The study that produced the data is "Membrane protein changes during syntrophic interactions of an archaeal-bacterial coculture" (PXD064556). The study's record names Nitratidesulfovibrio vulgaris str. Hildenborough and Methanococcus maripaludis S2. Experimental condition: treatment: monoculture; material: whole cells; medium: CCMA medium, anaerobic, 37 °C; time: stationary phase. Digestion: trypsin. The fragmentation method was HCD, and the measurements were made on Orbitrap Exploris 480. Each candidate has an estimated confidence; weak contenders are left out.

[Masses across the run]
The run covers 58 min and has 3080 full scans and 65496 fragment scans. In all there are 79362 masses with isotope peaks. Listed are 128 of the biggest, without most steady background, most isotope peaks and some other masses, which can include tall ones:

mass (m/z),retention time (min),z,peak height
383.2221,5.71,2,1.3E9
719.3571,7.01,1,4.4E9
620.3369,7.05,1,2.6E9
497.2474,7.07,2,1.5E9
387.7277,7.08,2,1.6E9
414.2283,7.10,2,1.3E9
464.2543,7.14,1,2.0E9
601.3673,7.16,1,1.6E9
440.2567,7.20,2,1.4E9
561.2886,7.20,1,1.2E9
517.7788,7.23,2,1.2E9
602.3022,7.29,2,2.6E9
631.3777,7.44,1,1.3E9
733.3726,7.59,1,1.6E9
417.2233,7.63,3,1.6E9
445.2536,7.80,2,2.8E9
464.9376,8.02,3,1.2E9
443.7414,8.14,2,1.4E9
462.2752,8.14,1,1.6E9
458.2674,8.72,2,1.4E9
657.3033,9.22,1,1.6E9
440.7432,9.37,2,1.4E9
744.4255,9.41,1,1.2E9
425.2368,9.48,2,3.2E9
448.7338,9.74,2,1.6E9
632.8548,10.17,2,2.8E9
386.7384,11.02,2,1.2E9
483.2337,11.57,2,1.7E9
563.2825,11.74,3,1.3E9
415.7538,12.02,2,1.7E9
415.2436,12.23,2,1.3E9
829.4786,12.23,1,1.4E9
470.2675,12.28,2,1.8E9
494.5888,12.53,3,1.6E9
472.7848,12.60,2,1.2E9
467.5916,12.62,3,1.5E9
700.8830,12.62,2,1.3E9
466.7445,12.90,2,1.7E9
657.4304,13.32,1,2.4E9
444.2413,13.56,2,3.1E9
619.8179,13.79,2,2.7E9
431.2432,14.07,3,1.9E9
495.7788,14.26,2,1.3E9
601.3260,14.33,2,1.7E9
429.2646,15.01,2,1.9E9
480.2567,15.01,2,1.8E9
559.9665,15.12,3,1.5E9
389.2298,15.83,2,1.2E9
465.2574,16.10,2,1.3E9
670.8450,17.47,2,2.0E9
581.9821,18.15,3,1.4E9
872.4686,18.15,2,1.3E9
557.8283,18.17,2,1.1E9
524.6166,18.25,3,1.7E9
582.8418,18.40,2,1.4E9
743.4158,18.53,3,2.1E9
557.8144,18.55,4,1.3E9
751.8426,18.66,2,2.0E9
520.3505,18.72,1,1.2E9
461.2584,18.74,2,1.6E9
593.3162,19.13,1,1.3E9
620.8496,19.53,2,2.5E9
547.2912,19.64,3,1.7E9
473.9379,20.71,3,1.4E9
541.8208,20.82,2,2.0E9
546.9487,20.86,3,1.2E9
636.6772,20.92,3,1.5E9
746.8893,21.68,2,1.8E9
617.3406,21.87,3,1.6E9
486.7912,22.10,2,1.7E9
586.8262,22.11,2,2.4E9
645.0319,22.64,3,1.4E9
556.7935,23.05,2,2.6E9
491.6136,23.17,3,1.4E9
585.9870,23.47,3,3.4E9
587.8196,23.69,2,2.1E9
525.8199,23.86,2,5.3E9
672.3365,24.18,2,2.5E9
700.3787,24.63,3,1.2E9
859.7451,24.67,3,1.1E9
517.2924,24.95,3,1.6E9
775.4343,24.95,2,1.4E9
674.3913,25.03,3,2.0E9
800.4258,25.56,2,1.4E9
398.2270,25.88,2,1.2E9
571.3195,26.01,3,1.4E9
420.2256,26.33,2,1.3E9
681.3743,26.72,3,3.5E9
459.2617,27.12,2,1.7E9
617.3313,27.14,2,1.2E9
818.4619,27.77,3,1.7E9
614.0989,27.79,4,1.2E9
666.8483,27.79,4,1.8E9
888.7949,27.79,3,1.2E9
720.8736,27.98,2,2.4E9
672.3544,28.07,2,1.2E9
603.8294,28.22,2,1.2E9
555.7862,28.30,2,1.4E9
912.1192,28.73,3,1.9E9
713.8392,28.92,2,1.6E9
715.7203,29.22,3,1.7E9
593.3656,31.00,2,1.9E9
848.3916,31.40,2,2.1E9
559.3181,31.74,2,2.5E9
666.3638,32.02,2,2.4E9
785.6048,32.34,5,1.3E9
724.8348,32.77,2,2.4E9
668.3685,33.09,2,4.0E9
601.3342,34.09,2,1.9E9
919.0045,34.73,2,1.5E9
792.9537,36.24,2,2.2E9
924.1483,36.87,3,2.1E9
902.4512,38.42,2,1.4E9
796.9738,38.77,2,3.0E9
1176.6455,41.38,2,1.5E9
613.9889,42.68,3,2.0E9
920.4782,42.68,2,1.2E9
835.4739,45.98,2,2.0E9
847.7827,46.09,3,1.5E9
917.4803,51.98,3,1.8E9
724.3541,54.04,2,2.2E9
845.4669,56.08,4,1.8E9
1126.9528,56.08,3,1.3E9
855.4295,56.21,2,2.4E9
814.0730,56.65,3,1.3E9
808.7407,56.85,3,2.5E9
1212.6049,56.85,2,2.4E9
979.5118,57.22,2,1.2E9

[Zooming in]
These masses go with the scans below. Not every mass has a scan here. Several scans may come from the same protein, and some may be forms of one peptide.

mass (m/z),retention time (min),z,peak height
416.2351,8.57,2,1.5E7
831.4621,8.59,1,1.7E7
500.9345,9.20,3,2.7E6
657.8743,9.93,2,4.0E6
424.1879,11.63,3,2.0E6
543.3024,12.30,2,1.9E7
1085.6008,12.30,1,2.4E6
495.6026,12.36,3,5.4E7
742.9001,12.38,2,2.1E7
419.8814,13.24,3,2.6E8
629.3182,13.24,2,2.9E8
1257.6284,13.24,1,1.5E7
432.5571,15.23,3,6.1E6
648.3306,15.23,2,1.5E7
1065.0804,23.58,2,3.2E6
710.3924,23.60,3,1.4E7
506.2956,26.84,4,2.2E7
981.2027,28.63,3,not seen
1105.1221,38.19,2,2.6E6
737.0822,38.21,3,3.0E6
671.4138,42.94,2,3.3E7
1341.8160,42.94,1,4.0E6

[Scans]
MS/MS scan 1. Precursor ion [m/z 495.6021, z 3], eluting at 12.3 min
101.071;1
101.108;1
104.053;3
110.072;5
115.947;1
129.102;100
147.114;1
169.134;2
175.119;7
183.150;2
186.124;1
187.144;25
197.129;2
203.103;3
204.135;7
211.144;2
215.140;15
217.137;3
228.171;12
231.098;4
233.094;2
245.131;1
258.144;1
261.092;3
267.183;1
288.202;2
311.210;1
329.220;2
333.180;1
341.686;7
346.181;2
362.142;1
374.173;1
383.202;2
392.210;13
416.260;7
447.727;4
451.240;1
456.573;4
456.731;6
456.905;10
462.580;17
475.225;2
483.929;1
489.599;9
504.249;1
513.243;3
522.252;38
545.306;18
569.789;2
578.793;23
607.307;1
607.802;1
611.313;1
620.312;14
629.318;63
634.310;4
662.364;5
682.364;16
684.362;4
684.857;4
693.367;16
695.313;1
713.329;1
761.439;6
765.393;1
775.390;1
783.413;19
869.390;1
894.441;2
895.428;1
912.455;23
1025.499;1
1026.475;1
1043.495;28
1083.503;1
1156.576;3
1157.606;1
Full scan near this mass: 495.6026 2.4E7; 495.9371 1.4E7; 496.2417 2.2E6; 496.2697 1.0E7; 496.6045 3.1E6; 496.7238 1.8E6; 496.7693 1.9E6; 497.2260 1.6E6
Peak annotations: 629.318 (y10++), 522.252 (y8++), 1043.495 (y8+), 187.144 (internal TL-CO), 578.793 (y9++), 912.455 (y7+), 783.413 (y6+), 545.306 (y4+), 462.580 (y11+++), 682.364 (y5+), 693.367 (y11++), 215.140 (internal TL), 620.312 (y10-H2O++), 392.210 (y6++), 228.171 (b2+), 489.599 (parent-H2O+++), 341.686 (y5++), 416.260 (y3+), 175.119 (y1+), 456.731 (y7++), 110.072 (imm(H)), 231.098 (internal ET), 684.857 (y11-NH3++), 447.727 (y7-H2O++), 1156.576 (y9+), 104.053 (imm(M)), 217.137 (internal LM-CO), 261.092 (internal ME), 513.243 (y8-H2O++), 203.103 (internal ET-CO), 329.220 (b3+), 346.181 (internal TLM), 211.144 (b2-NH3+), 569.789 (y9-H2O++), 383.202 (y6-H2O++), 288.202 (y2+), 475.225 (internal TLME), 894.441 (y7-H2O+), 233.094 (internal ME-CO), 197.129 (internal TL-H2O), 895.428 (y7-NH3+), 101.108 (imm(K)), 362.142 (internal MET), 311.210 (b3-H2O+), 374.173 (internal LME), 1026.475 (y8-NH3+), 101.071 (imm(Q)), 245.131 (internal LM)
Putative peptide: VKTLMETHEQIR
Confidence in the match: 0.99

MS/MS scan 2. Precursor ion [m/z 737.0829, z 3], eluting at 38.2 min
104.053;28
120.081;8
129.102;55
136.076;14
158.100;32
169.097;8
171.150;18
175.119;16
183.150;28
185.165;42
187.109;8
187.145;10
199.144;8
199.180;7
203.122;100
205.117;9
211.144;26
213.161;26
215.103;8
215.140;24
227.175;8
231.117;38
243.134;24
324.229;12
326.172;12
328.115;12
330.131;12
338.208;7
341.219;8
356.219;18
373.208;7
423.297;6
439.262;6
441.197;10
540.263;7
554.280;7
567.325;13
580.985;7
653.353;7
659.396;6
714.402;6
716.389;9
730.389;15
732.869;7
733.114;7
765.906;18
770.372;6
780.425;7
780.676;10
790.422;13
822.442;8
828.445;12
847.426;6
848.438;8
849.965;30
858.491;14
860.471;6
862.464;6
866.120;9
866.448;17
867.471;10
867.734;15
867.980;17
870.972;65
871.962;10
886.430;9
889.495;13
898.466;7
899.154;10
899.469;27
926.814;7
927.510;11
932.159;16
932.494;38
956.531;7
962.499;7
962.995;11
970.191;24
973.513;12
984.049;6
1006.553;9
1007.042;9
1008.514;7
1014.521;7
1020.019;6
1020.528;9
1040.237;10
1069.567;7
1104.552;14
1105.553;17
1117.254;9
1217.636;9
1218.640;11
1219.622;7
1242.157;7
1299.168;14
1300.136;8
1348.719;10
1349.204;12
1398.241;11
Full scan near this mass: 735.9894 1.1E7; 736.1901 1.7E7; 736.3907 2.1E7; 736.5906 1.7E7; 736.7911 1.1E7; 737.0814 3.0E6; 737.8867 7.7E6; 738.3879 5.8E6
Peak annotations: 870.972 (y17++), 129.102 (y1-H2O+), 215.140 (a2+), 243.134 (b2+), 356.219 (b3+), 765.906 (y15++), 927.510 (y18++), 886.430 (y8+), 120.081 (imm(F)), 822.442 (y16++), 187.109 (y3++), 338.208 (b3-H2O+), 373.208 (y3+), 1014.521 (y9+), 862.464 (y17-NH3++), 984.049 (y19++)
Putative peptide: EILLPLGAGAFIKAEAQNPEK
Confidence in the match: 0.90

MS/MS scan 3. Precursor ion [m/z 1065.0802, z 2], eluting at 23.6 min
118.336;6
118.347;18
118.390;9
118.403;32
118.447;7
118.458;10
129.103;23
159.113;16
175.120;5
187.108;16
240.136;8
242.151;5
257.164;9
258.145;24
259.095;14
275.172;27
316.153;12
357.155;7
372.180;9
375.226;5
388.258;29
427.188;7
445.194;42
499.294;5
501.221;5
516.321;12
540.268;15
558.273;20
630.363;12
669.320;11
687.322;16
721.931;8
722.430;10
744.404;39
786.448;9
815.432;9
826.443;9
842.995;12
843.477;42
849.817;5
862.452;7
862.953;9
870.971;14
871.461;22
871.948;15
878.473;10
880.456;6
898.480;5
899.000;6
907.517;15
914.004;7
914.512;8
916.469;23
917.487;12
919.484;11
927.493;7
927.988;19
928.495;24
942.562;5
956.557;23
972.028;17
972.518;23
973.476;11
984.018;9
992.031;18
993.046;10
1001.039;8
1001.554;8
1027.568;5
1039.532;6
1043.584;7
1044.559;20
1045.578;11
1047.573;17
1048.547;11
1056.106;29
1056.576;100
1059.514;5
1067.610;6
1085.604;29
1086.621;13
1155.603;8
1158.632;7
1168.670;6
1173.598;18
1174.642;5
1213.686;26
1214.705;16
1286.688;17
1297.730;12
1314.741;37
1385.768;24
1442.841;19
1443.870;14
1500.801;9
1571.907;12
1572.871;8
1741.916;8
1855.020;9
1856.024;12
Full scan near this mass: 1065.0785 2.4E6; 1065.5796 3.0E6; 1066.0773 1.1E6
Peak annotations: 1056.576 (parent-NH3++), 445.194 (b4+), 843.477 (y7+), 744.404 (y6+), 1314.741 (y11+), 388.258 (y3+), 1085.604 (y9+), 275.172 (y2+), 1213.686 (y10+), 258.145 (y2-NH3+), 1385.768 (b12+), 928.495 (b16++ 13C), 916.469 (b8+), 129.103 (y1-H2O+), 956.557 (y8+), 871.461 (b15++), 558.273 (b5+), 1044.559 (b9+), 927.988 (b16++), 1442.841 (y12+), 992.031 (b17++), 1173.598 (b10+), 972.028 (y16++), 1286.688 (b11+), 687.322 (b6+), 187.108 (b2+), 159.113 (a2+), 540.268 (b5-H2O+), 907.517 (y15++), 259.095 (internal EE), 316.153 (b3+), 516.321 (y4+), 1297.730 (y11-NH3+), 1856.024 (b16+ 13C), 630.363 (y5+), 842.995 (y14++), 1571.907 (y13+), 919.484 (b16-NH3++), 669.320 (b6-H2O+), 722.430 (y12++ 13C), 862.953 (b15-NH3++), 257.164 (y2-H2O+), 372.180 (internal EEL), 1855.020 (b16+), 826.443 (y7-NH3+), 786.448 (y13++), 815.432 (b7+), 1155.603 (b10-H2O+), 1741.916 (b15+), 721.931 (y12++), 357.155 (internal NNQ), 862.452 (b15-H2O++), 427.188 (b4-H2O+), 899.000 (y15-NH3++), 1067.610 (y9-H2O+), 242.151 (internal QI), 499.294 (y4-NH3+), 501.221 (internal EELE)
Putative peptide: SVEELEKTKELVNNQIQK
Confidence in the match: 0.99

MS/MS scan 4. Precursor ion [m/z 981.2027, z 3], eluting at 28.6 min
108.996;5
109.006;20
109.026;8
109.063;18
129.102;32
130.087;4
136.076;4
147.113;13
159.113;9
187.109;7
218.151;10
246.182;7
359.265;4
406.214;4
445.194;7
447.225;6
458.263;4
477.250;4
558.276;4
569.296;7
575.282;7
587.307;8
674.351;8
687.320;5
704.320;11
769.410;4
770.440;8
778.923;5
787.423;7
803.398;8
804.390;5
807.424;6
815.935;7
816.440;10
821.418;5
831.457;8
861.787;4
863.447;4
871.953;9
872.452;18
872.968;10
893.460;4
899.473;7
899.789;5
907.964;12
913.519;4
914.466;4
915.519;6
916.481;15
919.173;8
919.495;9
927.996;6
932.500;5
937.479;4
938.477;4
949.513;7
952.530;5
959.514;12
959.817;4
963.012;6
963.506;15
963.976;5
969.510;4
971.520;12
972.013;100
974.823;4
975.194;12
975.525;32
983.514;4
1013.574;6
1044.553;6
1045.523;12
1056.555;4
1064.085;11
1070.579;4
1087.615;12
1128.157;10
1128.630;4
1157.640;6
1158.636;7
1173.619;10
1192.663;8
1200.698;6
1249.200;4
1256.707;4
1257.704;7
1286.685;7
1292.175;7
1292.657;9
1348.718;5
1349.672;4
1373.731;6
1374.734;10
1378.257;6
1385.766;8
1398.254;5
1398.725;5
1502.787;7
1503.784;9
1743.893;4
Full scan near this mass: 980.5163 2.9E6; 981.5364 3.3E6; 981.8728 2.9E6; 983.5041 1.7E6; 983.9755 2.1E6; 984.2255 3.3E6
Compared with scan 3, the neutral mass is about 812.44 Da heavier. Shared peaks include scan 3's b4+, b5+, b6+, b9+, b10+, b11+, b12+ and b16++. Moved by the same mass, divided by the ion's charge: scan 3's b17++ to 1398.254 (b24++ here), y2+ to 1087.615 (y9+ here), y3+ to 1200.698 (y10+ here), y12++ to 1128.157 (y19++ here), y13++ to 1192.663 (y20++ here).
Peak annotations: 975.525 (parent-NH3+++), 129.102 (y1-H2O+), 147.113 (y1+), 975.194 (parent-H2O+++), 1087.615 (y9+), 1064.085 (y18++), 1128.157 (y19++), 1173.619 (b10+), 919.495 (b16-NH3++), 159.113 (a2+), 919.173 (y23+++), 831.457 (y7+), 587.307 (b10++), 1385.766 (b12+), 1192.663 (y20++), 246.182 (y2+), 1292.175 (b22++), 445.194 (b4+), 949.513 (y16++), 1286.685 (b11+), 187.109 (b2+), 1044.553 (b9+), 1378.257 (y23++), 807.424 (b14++), 1013.574 (y17++), 1200.698 (y10+), 927.996 (b16++), 1348.718 (b23++), 1398.254 (b24++), 778.923 (y13++), 687.320 (b6+), 558.276 (b5+), 1249.200 (y21++), 359.265 (y3+), 130.087 (y1-NH3+), 983.514 (b17-NH3++), 1070.579 (y9-NH3+)
Putative peptide: SVEELEKTKELVNNQIQKTNQEIVK
Confidence in the match: 0.99

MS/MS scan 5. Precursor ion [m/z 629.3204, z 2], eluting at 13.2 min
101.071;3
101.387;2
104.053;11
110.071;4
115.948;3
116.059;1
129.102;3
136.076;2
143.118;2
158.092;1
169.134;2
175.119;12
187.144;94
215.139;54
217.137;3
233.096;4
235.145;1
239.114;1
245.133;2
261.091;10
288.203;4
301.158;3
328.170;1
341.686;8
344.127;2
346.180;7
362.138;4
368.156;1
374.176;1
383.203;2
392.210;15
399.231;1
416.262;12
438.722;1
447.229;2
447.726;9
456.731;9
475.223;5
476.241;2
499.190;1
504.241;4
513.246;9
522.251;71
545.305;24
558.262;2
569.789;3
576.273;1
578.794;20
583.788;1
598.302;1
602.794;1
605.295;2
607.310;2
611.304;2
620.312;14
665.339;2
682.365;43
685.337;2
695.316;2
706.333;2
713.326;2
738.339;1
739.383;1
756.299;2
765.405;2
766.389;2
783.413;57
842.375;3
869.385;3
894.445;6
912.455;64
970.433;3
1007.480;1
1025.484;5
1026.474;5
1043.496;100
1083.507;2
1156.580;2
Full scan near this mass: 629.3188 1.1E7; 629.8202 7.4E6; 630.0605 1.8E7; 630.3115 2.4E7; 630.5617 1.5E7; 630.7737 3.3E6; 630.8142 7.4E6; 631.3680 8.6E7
Compared with scan 1, this peptide measures about 227.16 Da lighter. The peaks in common include scan 1's y6+, y6++, y7+, y7++, y8+, y8++, y9+ and y9++.
Peak annotations: 1043.496 (y8+), 187.144 (a2+), 522.251 (y8++), 912.455 (y7+), 783.413 (y6+), 215.139 (b2+), 682.365 (y5+), 545.305 (y4+), 578.794 (y9++), 392.210 (y6++), 620.312 (parent-H2O++), 175.119 (y1+), 416.262 (y3+), 104.053 (imm(M)), 261.091 (internal ME), 456.731 (y7++), 447.726 (y7-H2O++), 513.246 (y8-H2O++), 341.686 (y5++), 346.180 (b3+), 894.445 (y7-H2O+), 1026.474 (y8-NH3+), 1025.484 (y8-H2O+), 475.223 (b4+), 288.203 (y2+), 362.138 (internal MET), 110.071 (imm(H)), 233.096 (internal ME-CO), 101.071 (imm(Q)), 842.375 (b7+), 970.433 (b8+), 217.137 (internal LM-CO), 569.789 (y9-H2O++), 1156.580 (y9+), 695.316 (b6-H2O+), 713.326 (b6+), 685.337 (a6+), 766.389 (y6-NH3+), 1083.507 (b9+), 344.127 (internal MET-H2O), 245.133 (internal LM), 665.339 (y5-NH3+), 765.405 (y6-H2O+), 383.203 (y6-H2O++), 447.229 (a4+), 558.262 (b5-H2O+), 374.176 (internal LME), 239.114 (internal TH), 576.273 (b5+), 368.156 (internal ETH), 328.170 (b3-H2O+), 158.092 (y1-NH3+)
Putative peptide: TLMETHEQIR
Confidence in the match: 0.99

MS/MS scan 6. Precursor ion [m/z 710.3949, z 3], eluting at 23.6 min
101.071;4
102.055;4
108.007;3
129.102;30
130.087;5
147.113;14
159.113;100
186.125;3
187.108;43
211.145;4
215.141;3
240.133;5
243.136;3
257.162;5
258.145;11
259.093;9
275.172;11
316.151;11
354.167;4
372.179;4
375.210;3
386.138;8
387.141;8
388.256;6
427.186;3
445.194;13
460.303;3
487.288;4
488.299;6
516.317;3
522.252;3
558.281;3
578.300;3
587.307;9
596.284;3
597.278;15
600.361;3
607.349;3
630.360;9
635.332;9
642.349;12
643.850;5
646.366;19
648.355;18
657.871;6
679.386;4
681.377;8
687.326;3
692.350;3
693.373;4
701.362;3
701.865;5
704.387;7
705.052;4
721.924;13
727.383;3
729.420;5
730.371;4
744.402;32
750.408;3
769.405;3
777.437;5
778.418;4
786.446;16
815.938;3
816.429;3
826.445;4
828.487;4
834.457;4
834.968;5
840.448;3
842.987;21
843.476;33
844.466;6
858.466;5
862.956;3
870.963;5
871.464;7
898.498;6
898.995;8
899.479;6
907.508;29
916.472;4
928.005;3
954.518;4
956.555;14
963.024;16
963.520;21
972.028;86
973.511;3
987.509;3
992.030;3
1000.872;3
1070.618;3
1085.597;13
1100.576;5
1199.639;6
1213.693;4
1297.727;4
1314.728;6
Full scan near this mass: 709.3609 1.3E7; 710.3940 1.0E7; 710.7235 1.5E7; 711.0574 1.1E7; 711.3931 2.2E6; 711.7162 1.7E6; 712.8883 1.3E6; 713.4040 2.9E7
Same neutral mass as scan 3, in a different charge state and at about the same time. Recurring here: that scan's y9+, y10+, y11+, y12++, y13++, y14++, y15++ and y16++.
Peak annotations: 159.113 (a2+), 972.028 (y16++), 187.108 (b2+), 843.476 (y7+), 744.402 (y6+), 129.102 (y1-H2O+), 907.508 (y15++), 842.987 (y14++), 963.520 (y16-NH3++), 648.355 (y16+++), 963.024 (y16-H2O++), 786.446 (y13++), 956.555 (y8+), 147.113 (y1+), 1085.597 (y9+), 721.924 (y12++), 445.194 (b4+), 258.145 (y2-NH3+), 316.151 (b3+), 275.172 (y2+), 630.360 (y5+), 259.093 (internal EE), 587.307 (b10++), 635.332 (b11-NH3++), 898.995 (y15-NH3++), 681.377 (y17+++), 871.464 (b15++), 704.387 (parent-H2O+++), 1314.728 (y11+), 898.498 (y15-H2O++), 657.871 (y11++), 388.256 (y3+), 257.162 (y2-H2O+), 777.437 (y13-H2O++), 130.087 (y1-NH3+), 643.850 (b11++), 1213.693 (y10+), 487.288 (internal EKTK), 102.055 (imm(E)), 372.179 (internal EEL), 1297.727 (y11-NH3+), 101.071 (imm(Q)), 354.167 (internal EEL-H2O), 916.472 (b8+), 826.445 (y7-NH3+), 693.373 (b12++), 558.281 (b5+), 992.030 (b17++), 243.136 (internal EL), 928.005 (b16++), 687.326 (b6+), 727.383 (y6-NH3+), 607.349 (y10++), 578.300 (b10-H2O++), 862.956 (b15-NH3++), 516.317 (y4+), 427.186 (b4-H2O+), 750.408 (b13++), 215.141 (internal EL-CO)
Putative peptide: SVEELEKTKELVNNQIQK
Confidence in the match: 0.90

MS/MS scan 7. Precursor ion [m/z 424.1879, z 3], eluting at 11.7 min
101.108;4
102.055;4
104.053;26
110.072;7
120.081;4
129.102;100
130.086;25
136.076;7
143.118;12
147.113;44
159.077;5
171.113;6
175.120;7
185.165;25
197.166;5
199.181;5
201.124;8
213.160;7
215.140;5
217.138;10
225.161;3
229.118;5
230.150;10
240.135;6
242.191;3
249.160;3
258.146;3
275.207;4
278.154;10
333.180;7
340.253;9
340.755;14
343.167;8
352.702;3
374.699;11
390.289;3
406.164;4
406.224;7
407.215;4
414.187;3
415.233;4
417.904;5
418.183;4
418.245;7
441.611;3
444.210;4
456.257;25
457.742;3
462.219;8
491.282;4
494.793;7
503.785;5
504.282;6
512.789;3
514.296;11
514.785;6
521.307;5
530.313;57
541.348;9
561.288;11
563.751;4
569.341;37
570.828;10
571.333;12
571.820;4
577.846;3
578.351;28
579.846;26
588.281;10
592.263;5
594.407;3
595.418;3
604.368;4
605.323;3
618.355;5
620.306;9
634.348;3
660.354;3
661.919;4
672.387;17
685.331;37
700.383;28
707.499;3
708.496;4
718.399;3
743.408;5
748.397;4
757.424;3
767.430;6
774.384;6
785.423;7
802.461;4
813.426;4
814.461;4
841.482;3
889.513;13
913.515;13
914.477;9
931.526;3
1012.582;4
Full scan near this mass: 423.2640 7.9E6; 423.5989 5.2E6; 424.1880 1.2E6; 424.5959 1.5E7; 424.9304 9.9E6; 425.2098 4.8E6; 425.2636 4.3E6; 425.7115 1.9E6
Peak annotations: no ion series assigned
Putative peptide: none found

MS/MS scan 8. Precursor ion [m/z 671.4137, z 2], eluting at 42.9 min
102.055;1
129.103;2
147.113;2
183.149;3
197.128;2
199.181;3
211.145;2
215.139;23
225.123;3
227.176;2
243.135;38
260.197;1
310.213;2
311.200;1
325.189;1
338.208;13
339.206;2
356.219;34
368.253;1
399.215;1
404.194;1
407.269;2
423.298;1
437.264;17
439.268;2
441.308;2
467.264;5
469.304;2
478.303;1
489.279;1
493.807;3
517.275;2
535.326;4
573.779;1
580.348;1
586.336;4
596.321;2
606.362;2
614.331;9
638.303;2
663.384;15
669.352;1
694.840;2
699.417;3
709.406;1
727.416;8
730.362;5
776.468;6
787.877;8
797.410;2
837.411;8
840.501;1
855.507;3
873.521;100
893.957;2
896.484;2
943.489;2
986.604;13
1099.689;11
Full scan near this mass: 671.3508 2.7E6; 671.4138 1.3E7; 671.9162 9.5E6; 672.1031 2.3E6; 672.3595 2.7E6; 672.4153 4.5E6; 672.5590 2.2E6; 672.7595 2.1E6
Compared with scan 2, this peptide measures about 867.41 Da lighter. Recurring here: that scan's b2+ and b3+. Shifted by that mass, divided by the ion's charge: scan 2's y9+ to 147.113 (y1+ here), y17++ to 437.264 (y9++ here), y18++ to 493.807 (y10++ here).
Peak annotations: 873.521 (y9+), 243.135 (b2+), 356.219 (b3+), 215.139 (a2+), 437.264 (y9++), 663.384 (y7+), 986.604 (y10+), 338.208 (b3-H2O+), 1099.689 (y11+), 776.468 (y8+), 467.264 (internal PLGAGA), 535.326 (y5+), 493.807 (y10++), 199.181 (internal IL-CO), 225.123 (b2-H2O+), 183.149 (internal LP-CO), 339.206 (internal PLGA), 469.304 (b4+), 129.103 (y1-H2O+), 441.308 (a4+), 227.176 (internal IL), 211.145 (internal LP), 147.113 (y1+), 606.362 (y6+), 407.269 (y3+), 478.303 (y4+), 102.055 (a1+), 260.197 (y2+)
Putative peptide: EILLPLGAGAFIK
Confidence in the match: 0.99

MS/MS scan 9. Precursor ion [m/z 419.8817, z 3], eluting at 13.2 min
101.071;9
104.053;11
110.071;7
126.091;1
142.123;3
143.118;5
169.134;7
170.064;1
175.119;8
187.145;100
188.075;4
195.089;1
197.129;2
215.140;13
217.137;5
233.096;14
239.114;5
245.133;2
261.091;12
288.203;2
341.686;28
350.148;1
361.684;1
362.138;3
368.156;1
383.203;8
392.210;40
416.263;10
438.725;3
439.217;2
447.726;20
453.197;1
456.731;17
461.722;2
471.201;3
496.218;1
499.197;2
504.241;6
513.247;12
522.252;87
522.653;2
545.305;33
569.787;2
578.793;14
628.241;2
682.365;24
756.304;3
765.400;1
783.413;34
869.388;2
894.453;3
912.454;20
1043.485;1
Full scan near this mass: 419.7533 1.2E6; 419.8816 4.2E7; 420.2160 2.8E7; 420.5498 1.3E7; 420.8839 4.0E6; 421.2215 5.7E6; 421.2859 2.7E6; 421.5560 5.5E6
Same neutral mass as scan 5, at another charge and at about the same time. The peaks in common include scan 5's y5+, y5++, y6+, y6++, y7+, y7++, y8++ and y9++.
Peak annotations: 187.145 (a2+), 522.252 (y8++), 392.210 (y6++), 783.413 (y6+), 545.305 (y4+), 341.686 (y5++), 682.365 (y5+), 447.726 (y7-H2O++), 912.454 (y7+), 456.731 (y7++), 578.793 (y9++), 233.096 (internal ME-CO), 215.140 (b2+), 261.091 (internal ME), 513.247 (y8-H2O++), 104.053 (imm(M)), 416.263 (y3+), 101.071 (imm(Q)), 175.119 (y1+), 383.203 (y6-H2O++), 110.071 (imm(H)), 239.114 (internal TH), 217.137 (internal LM-CO), 894.453 (y7-H2O+), 362.138 (internal MET), 499.197 (internal METH), 288.203 (y2+), 569.787 (y9-H2O++), 245.133 (internal LM), 197.129 (b2-H2O+), 368.156 (internal ETH), 496.218 (internal THEQ), 765.400 (y6-H2O+), 350.148 (internal ETH-H2O)
Putative peptide: TLMETHEQIR
Confidence in the match: 0.99

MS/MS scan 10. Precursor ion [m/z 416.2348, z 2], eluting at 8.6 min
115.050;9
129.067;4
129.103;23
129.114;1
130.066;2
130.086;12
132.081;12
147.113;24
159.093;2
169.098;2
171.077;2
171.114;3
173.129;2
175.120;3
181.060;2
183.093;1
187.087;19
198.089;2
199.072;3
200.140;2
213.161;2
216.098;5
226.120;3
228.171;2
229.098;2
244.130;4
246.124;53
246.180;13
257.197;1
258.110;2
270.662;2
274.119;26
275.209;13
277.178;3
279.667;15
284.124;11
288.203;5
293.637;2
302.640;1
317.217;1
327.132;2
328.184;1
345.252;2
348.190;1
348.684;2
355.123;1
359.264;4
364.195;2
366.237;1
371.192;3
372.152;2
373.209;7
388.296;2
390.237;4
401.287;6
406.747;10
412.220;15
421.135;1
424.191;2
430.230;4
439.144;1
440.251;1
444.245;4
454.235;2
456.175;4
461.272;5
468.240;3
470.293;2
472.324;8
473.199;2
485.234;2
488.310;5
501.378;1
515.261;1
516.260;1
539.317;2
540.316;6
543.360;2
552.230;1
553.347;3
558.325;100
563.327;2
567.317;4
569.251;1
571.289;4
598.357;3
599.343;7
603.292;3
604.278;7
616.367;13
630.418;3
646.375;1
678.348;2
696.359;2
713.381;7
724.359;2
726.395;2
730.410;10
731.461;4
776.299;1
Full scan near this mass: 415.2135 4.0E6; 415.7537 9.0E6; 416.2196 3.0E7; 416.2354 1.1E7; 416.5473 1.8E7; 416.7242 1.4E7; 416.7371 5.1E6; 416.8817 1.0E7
Against scan 4, this peptide measures about 2110.13 Da lighter. The peaks in common include scan 4's y1+, y2+ and y3+.
Peak annotations: 147.113 (y1+), 129.103 (y1-H2O+), 616.367 (y5+), 246.180 (y2+), 130.086 (y1-NH3+), 730.410 (y6+), 599.343 (y5-NH3+), 713.381 (y6-NH3+), 488.310 (y4+), 216.098 (b2+), 359.264 (y3+), 456.175 (b4-NH3+), 598.357 (y5-H2O+), 199.072 (b2-NH3+), 228.171 (y2-H2O+), 473.199 (b4+), 470.293 (y4-H2O+), 327.132 (b3-NH3+), 198.089 (b2-H2O+)
Putative peptide: TNQEIVK
Confidence in the match: 0.99

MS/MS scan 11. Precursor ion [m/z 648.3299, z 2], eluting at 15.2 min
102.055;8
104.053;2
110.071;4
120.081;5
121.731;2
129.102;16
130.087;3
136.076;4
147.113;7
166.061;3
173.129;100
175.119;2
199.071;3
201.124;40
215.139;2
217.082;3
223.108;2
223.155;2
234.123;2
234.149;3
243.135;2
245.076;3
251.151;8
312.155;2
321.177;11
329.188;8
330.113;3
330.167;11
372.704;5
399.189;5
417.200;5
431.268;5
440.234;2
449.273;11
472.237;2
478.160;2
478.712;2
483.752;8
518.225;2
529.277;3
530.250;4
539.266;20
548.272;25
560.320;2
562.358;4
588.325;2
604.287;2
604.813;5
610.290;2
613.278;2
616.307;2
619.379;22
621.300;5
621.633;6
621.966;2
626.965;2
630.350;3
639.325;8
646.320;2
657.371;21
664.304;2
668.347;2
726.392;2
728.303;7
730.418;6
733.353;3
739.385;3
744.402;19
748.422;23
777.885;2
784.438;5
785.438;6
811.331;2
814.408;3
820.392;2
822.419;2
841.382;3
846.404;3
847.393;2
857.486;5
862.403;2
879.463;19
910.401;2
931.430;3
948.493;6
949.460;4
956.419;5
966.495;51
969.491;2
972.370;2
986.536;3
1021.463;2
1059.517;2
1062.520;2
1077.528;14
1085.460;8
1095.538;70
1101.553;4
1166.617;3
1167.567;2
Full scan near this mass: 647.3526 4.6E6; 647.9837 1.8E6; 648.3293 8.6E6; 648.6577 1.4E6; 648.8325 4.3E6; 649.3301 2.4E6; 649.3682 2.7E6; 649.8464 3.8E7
Peak annotations: 173.129 (a2+), 1095.538 (y10+), 966.495 (y9+), 201.124 (b2+), 548.272 (y10++), 748.422 (y7+), 619.379 (y6+), 539.266 (y10-H2O++), 879.463 (y8+), 129.102 (y1-H2O+), 1077.528 (y10-H2O+), 321.177 (y3+), 330.167 (b3+), 449.273 (y4+), 483.752 (y9++), 639.325 (parent-H2O++), 102.055 (imm(E)), 147.113 (y1+), 730.418 (y7-H2O+), 948.493 (y9-H2O+), 417.200 (b4+), 399.189 (b4-H2O+), 604.813 (y11++), 949.460 (y9-NH3+), 562.358 (y5+), 130.087 (y1-NH3+), 217.082 (internal ES), 199.071 (internal ES-H2O), 440.234 (y8++), 312.155 (b3-H2O+), 243.135 (internal IE), 104.053 (imm(M)), 847.393 (b8+), 1062.520 (b10+), 215.139 (internal IE-CO)
Putative peptide: SIESMEGLKSSK
Confidence in the match: 0.99

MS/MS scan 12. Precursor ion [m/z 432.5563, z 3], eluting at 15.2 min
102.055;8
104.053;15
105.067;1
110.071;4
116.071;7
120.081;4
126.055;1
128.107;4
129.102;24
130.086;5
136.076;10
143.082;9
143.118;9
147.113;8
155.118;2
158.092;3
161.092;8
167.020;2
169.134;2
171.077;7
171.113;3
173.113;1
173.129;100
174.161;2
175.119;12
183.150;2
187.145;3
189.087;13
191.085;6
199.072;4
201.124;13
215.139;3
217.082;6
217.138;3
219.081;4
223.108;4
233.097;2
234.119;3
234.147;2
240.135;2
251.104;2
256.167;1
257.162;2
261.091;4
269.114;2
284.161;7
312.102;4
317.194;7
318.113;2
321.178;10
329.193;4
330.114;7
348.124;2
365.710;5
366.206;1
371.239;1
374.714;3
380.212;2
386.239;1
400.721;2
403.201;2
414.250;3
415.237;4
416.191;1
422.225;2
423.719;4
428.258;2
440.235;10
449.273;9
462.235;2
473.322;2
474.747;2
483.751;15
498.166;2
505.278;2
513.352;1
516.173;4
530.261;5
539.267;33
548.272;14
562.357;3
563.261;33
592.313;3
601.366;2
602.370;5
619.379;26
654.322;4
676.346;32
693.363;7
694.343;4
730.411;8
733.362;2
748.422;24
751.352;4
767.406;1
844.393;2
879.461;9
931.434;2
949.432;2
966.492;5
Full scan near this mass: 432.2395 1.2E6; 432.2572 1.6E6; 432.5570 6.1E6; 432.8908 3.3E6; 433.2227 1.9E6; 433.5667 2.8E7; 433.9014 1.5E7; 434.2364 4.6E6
The same neutral mass as scan 11, at another charge and at about the same time. Recurring here: scan 11's y5+, y6+, y7+, y8+, y8++, y9+, y9++ and y10++.
Peak annotations: 173.129 (a2+), 539.267 (y10-H2O++), 619.379 (y6+), 129.102 (y1-H2O+), 748.422 (y7+), 104.053 (imm(M)), 483.751 (y9++), 548.272 (y10++), 189.087 (internal ES-CO), 201.124 (b2+), 321.178 (y3+), 440.235 (y8++), 879.461 (y8+), 143.118 (internal GL-CO), 449.273 (y4+), 102.055 (imm(E)), 147.113 (y1+), 161.092 (y3++), 730.411 (y7-H2O+), 330.114 (internal ESM-H2O), 191.085 (internal SM-CO), 217.082 (internal ES), 966.492 (y9+), 130.086 (y1-NH3+), 365.710 (y7-H2O++), 199.072 (internal ES-H2O), 261.091 (internal ME), 219.081 (internal SM), 562.357 (y5+), 374.714 (y7++), 171.113 (internal GL), 318.113 (internal MEG), 234.147 (y2+), 601.366 (y6-H2O+), 233.097 (internal ME-CO), 348.124 (internal ESM), 474.747 (y9-H2O++), 386.239 (internal GLKS)
Putative peptide: SIESMEGLKSSK
Confidence in the match: 0.99

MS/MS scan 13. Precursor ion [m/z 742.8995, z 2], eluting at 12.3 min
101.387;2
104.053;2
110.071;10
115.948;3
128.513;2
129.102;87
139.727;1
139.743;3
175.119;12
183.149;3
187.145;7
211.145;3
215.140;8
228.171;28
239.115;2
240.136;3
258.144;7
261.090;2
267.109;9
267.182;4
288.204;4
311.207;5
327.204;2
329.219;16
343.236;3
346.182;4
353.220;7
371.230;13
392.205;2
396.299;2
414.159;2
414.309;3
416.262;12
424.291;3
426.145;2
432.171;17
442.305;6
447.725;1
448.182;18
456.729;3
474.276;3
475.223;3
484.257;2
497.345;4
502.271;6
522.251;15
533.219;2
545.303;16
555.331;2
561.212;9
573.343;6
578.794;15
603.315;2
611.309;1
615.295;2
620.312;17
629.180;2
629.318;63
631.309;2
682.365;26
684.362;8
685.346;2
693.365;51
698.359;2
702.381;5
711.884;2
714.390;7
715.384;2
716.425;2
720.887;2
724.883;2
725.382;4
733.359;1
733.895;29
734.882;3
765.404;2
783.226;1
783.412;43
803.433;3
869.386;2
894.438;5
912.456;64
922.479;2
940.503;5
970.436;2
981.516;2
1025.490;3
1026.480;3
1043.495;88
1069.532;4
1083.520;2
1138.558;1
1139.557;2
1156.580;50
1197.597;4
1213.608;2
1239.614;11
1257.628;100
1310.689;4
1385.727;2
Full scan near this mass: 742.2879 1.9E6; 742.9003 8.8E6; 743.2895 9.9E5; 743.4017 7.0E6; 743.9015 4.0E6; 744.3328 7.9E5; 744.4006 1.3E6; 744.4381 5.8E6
The same neutral mass as scan 1, at another charge and at about the same time. Shared peaks include scan 1's y7+, y7++, y8+, y8++, y9+, y9++, y10++ and y11++.
Peak annotations: 1257.628 (y10+), 1043.495 (y8+), 912.456 (y7+), 629.318 (y10++), 693.365 (y11++), 1156.580 (y9+), 783.412 (y6+), 733.895 (parent-H2O++), 228.171 (b2+), 682.365 (y5+), 620.312 (y10-H2O++), 329.219 (b3+), 545.303 (y4+), 578.794 (y9++), 522.251 (y8++), 416.262 (y3+), 175.119 (y1+), 1239.614 (y10-H2O+), 110.071 (imm(H)), 267.109 (internal HE), 215.140 (internal TL), 187.145 (internal TL-CO), 442.305 (b4+), 573.343 (b5+), 311.207 (b3-H2O+), 894.438 (y7-H2O+), 702.381 (b6+), 940.503 (b8+), 1069.532 (b9+), 288.204 (y2+), 1197.597 (b10+), 1310.689 (b11+), 346.182 (internal TLM), 414.309 (a4+), 474.276 (internal KTLM), 803.433 (b7+), 424.291 (b4-H2O+), 1025.490 (y8-H2O+), 475.223 (internal TLME), 343.236 (internal KTL), 211.145 (b2-NH3+), 456.729 (y7++), 922.479 (b8-H2O+), 555.331 (b5-H2O+), 1385.727 (y11+), 261.090 (internal ME), 104.053 (imm(M)), 239.115 (internal TH), 765.404 (y6-H2O+), 1139.557 (y9-NH3+), 447.725 (y7-H2O++)
Putative peptide: VKTLMETHEQIR
Confidence in the match: 0.99

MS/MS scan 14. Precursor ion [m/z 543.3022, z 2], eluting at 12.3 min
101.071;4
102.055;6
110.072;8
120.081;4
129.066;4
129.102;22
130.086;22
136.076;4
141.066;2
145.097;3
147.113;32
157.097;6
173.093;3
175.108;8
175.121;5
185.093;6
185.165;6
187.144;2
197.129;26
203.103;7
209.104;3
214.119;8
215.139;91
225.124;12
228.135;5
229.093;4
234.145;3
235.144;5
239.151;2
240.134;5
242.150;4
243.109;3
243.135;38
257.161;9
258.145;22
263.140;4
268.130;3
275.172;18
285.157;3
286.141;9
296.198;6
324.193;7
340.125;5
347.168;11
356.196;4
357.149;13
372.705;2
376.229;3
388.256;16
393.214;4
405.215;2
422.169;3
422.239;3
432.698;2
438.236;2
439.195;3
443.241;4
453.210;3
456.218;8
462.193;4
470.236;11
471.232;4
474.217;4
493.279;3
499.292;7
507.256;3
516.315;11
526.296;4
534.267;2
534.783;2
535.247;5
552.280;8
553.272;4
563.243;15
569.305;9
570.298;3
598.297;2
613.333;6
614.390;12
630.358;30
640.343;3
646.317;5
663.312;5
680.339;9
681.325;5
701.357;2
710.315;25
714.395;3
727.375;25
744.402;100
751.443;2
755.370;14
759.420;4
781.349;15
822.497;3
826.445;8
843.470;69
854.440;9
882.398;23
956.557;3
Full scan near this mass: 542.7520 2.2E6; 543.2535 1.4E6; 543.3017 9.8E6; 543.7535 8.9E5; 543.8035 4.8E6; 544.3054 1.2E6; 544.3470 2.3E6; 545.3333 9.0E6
Compared with scan 3, the neutral mass is about 1043.56 Da lighter. The peaks in common include scan 3's y2+, y3+, y4+, y5+, y6+, y7+ and y8+. Moved by the same mass: that scan's b11+ to 243.135 (b2+ here).
Peak annotations: 744.402 (y6+), 215.139 (a2+), 843.470 (y7+), 243.135 (b2+), 147.113 (y1+), 630.358 (y5+), 727.375 (y6-NH3+), 129.102 (y1-H2O+), 130.086 (y1-NH3+), 258.145 (y2-NH3+), 275.172 (y2+), 388.256 (y3+), 225.124 (b2-H2O+), 470.236 (internal NNQI), 516.315 (y4+), 257.161 (y2-H2O+), 680.339 (b6-H2O+), 552.280 (b5-H2O+), 826.445 (y7-NH3+), 214.119 (internal VN), 456.218 (internal VNNQ), 499.292 (y4-NH3+), 324.193 (b3-H2O+), 613.333 (y5-NH3+), 102.055 (a1+), 681.325 (b6-NH3+), 101.071 (imm(Q)), 229.093 (internal NN), 242.150 (internal QI), 356.196 (internal NQI), 243.109 (internal NQ), 422.239 (y7++), 956.557 (y8+), 438.236 (b4-H2O+), 372.705 (y6++)
Putative peptide: ELVNNQIQK
Confidence in the match: 0.99

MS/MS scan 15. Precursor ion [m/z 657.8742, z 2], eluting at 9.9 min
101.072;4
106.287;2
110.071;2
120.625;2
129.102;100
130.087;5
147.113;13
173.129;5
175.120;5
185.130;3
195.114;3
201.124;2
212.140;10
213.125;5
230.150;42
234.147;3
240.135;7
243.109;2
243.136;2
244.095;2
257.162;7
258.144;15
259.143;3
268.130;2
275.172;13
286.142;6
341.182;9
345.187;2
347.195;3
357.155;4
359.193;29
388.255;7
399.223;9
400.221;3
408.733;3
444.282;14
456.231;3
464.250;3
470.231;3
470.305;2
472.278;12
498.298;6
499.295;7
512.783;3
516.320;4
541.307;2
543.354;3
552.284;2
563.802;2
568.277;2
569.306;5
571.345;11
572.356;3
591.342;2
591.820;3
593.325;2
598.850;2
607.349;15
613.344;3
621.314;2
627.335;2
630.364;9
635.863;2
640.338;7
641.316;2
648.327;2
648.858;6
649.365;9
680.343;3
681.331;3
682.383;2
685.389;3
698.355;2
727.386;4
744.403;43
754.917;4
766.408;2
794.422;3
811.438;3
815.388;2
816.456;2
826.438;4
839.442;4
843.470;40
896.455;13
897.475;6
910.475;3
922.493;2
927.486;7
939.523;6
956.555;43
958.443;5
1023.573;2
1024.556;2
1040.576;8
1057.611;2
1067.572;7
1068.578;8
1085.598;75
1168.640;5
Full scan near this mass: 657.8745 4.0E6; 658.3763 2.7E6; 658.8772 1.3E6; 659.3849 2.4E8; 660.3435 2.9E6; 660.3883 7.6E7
Relative to scan 14, this peptide measures about 229.14 Da heavier. The peaks in common include scan 14's y1+, y2+, y3+, y4+, y5+, y6+, y7+ and y8+. Shifted by that mass: scan 14's b2+ to 472.278 (b4+ here).
Peak annotations: 129.102 (y1-H2O+), 1085.598 (y9+), 956.555 (y8+), 744.403 (y6+), 230.150 (b2+), 843.470 (y7+), 359.193 (b3+), 607.349 (y10++), 258.144 (y2-NH3+), 444.282 (a4+), 275.172 (y2+), 147.113 (y1+), 472.278 (b4+), 571.345 (b5+), 212.140 (b2-H2O+), 630.364 (y5+), 649.365 (parent-NH3++), 341.182 (b3-H2O+), 1068.578 (y9-NH3+), 1040.576 (b9+), 927.486 (b8+), 388.255 (y3+), 257.162 (y2-H2O+), 939.523 (y8-NH3+), 1168.640 (b10+), 130.087 (y1-NH3+), 213.125 (b2-NH3+), 101.072 (imm(Q)), 516.320 (y4+), 357.155 (internal NNQ), 826.438 (y7-NH3+), 685.389 (b6+), 464.250 (b8++), 543.354 (a5+), 400.221 (b7++), 243.109 (internal NQ), 243.136 (internal EL)
Putative peptide: TKELVNNQIQK
Confidence in the match: 0.99

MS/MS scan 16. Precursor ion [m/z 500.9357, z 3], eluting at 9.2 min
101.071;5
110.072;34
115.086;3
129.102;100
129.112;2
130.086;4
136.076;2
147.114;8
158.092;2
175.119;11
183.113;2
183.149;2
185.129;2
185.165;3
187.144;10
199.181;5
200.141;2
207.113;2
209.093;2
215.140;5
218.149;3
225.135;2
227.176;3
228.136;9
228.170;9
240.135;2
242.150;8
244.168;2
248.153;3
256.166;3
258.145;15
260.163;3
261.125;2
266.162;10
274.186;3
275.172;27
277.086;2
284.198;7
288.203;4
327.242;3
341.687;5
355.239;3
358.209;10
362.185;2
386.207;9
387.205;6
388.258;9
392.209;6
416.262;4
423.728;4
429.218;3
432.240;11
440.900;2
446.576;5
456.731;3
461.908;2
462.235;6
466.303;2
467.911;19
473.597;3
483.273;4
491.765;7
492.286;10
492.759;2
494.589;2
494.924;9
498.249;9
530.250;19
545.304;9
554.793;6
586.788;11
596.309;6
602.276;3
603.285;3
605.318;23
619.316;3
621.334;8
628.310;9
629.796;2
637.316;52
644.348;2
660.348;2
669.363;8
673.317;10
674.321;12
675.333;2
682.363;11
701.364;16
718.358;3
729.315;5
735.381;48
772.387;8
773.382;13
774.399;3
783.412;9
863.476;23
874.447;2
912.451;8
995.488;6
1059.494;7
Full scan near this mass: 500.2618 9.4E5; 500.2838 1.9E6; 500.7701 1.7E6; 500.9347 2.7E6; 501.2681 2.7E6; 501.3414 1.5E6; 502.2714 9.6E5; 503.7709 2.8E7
Relative to scan 1, the neutral mass is about 16.00 Da heavier. Recurring here: scan 1's y3+, y4+, y5+, y5++, y6+, y6++, y7+ and y7++. Shifted by that mass, divided by the ion's charge: that scan's y8+ to 1059.494, y8++ to 530.250, y9++ to 586.788, y10++ to 637.316, y11++ to 701.364.
Peak annotations: 637.316 (y10++), 110.072 (imm(H)), 605.318 (y10-CH4SO++), 467.911 (y11+++), 530.250 (y8++), 701.364 (y11++), 586.788 (y9++), 175.119 (y1+), 682.363 (y5+), 628.310 (y10-H2O++), 498.249 (y8-CH4SO++), 228.170 (b2+), 494.924 (parent-H2O+++), 545.304 (y4+), 783.412 (y6+), 669.363 (y11-CH4SO++), 912.451 (y7+), 1059.494 (y8+), 554.793 (y9-CH4SO++), 995.488 (y8-CH4SO+), 392.209 (y6++), 101.071 (imm(Q)), 341.687 (y5++), 416.262 (y3+), 288.203 (y2+), 456.731 (y7++), 158.092 (y1-NH3+), 129.112 (imm(R))
Putative peptide: VKTLM[Oxidation]ETHEQIR
Confidence in the match: 0.99

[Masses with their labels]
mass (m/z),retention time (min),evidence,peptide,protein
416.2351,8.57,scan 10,TNQEIVK,pfdA
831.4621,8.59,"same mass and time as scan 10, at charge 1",TNQEIVK,pfdA
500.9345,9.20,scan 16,VKTLM[Oxidation]ETHEQIR,fusA
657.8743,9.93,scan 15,TKELVNNQIQK,pfdA
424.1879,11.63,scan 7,unassigned,-
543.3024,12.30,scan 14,ELVNNQIQK,pfdA
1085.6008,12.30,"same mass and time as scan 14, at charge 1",ELVNNQIQK,pfdA
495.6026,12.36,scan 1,VKTLMETHEQIR,fusA
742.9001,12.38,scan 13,VKTLMETHEQIR,fusA
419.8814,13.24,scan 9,TLMETHEQIR,fusA
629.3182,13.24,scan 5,TLMETHEQIR,fusA
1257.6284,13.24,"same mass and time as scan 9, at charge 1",TLMETHEQIR,fusA
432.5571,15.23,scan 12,SIESMEGLKSSK,pfdA
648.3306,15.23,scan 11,SIESMEGLKSSK,pfdA
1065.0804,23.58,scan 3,SVEELEKTKELVNNQIQK,pfdA
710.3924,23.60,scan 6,SVEELEKTKELVNNQIQK,pfdA
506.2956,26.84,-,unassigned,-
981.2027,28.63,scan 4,SVEELEKTKELVNNQIQKTNQEIVK,pfdA
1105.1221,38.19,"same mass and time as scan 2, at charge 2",EILLPLGAGAFIKAEAQNPEK,pfdA
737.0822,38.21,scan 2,EILLPLGAGAFIKAEAQNPEK,pfdA
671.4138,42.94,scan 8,EILLPLGAGAFIK,pfdA
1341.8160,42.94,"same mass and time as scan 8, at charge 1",EILLPLGAGAFIK,pfdA

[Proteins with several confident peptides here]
- Scans 1, 5, 9, 13 and 16: 2 peptides of Elongation factor 2 (fusA, Q6LXI2). These scans cover residues 11-22 of its 727 residues.
- Scans 2, 3, 4, 6, 8, 10, 11, 12, 14 and 15: 8 peptides of Prefoldin subunit alpha (pfdA, Q6LX82). These scans cover residues 39-71 and 96-120 of its 144 residues.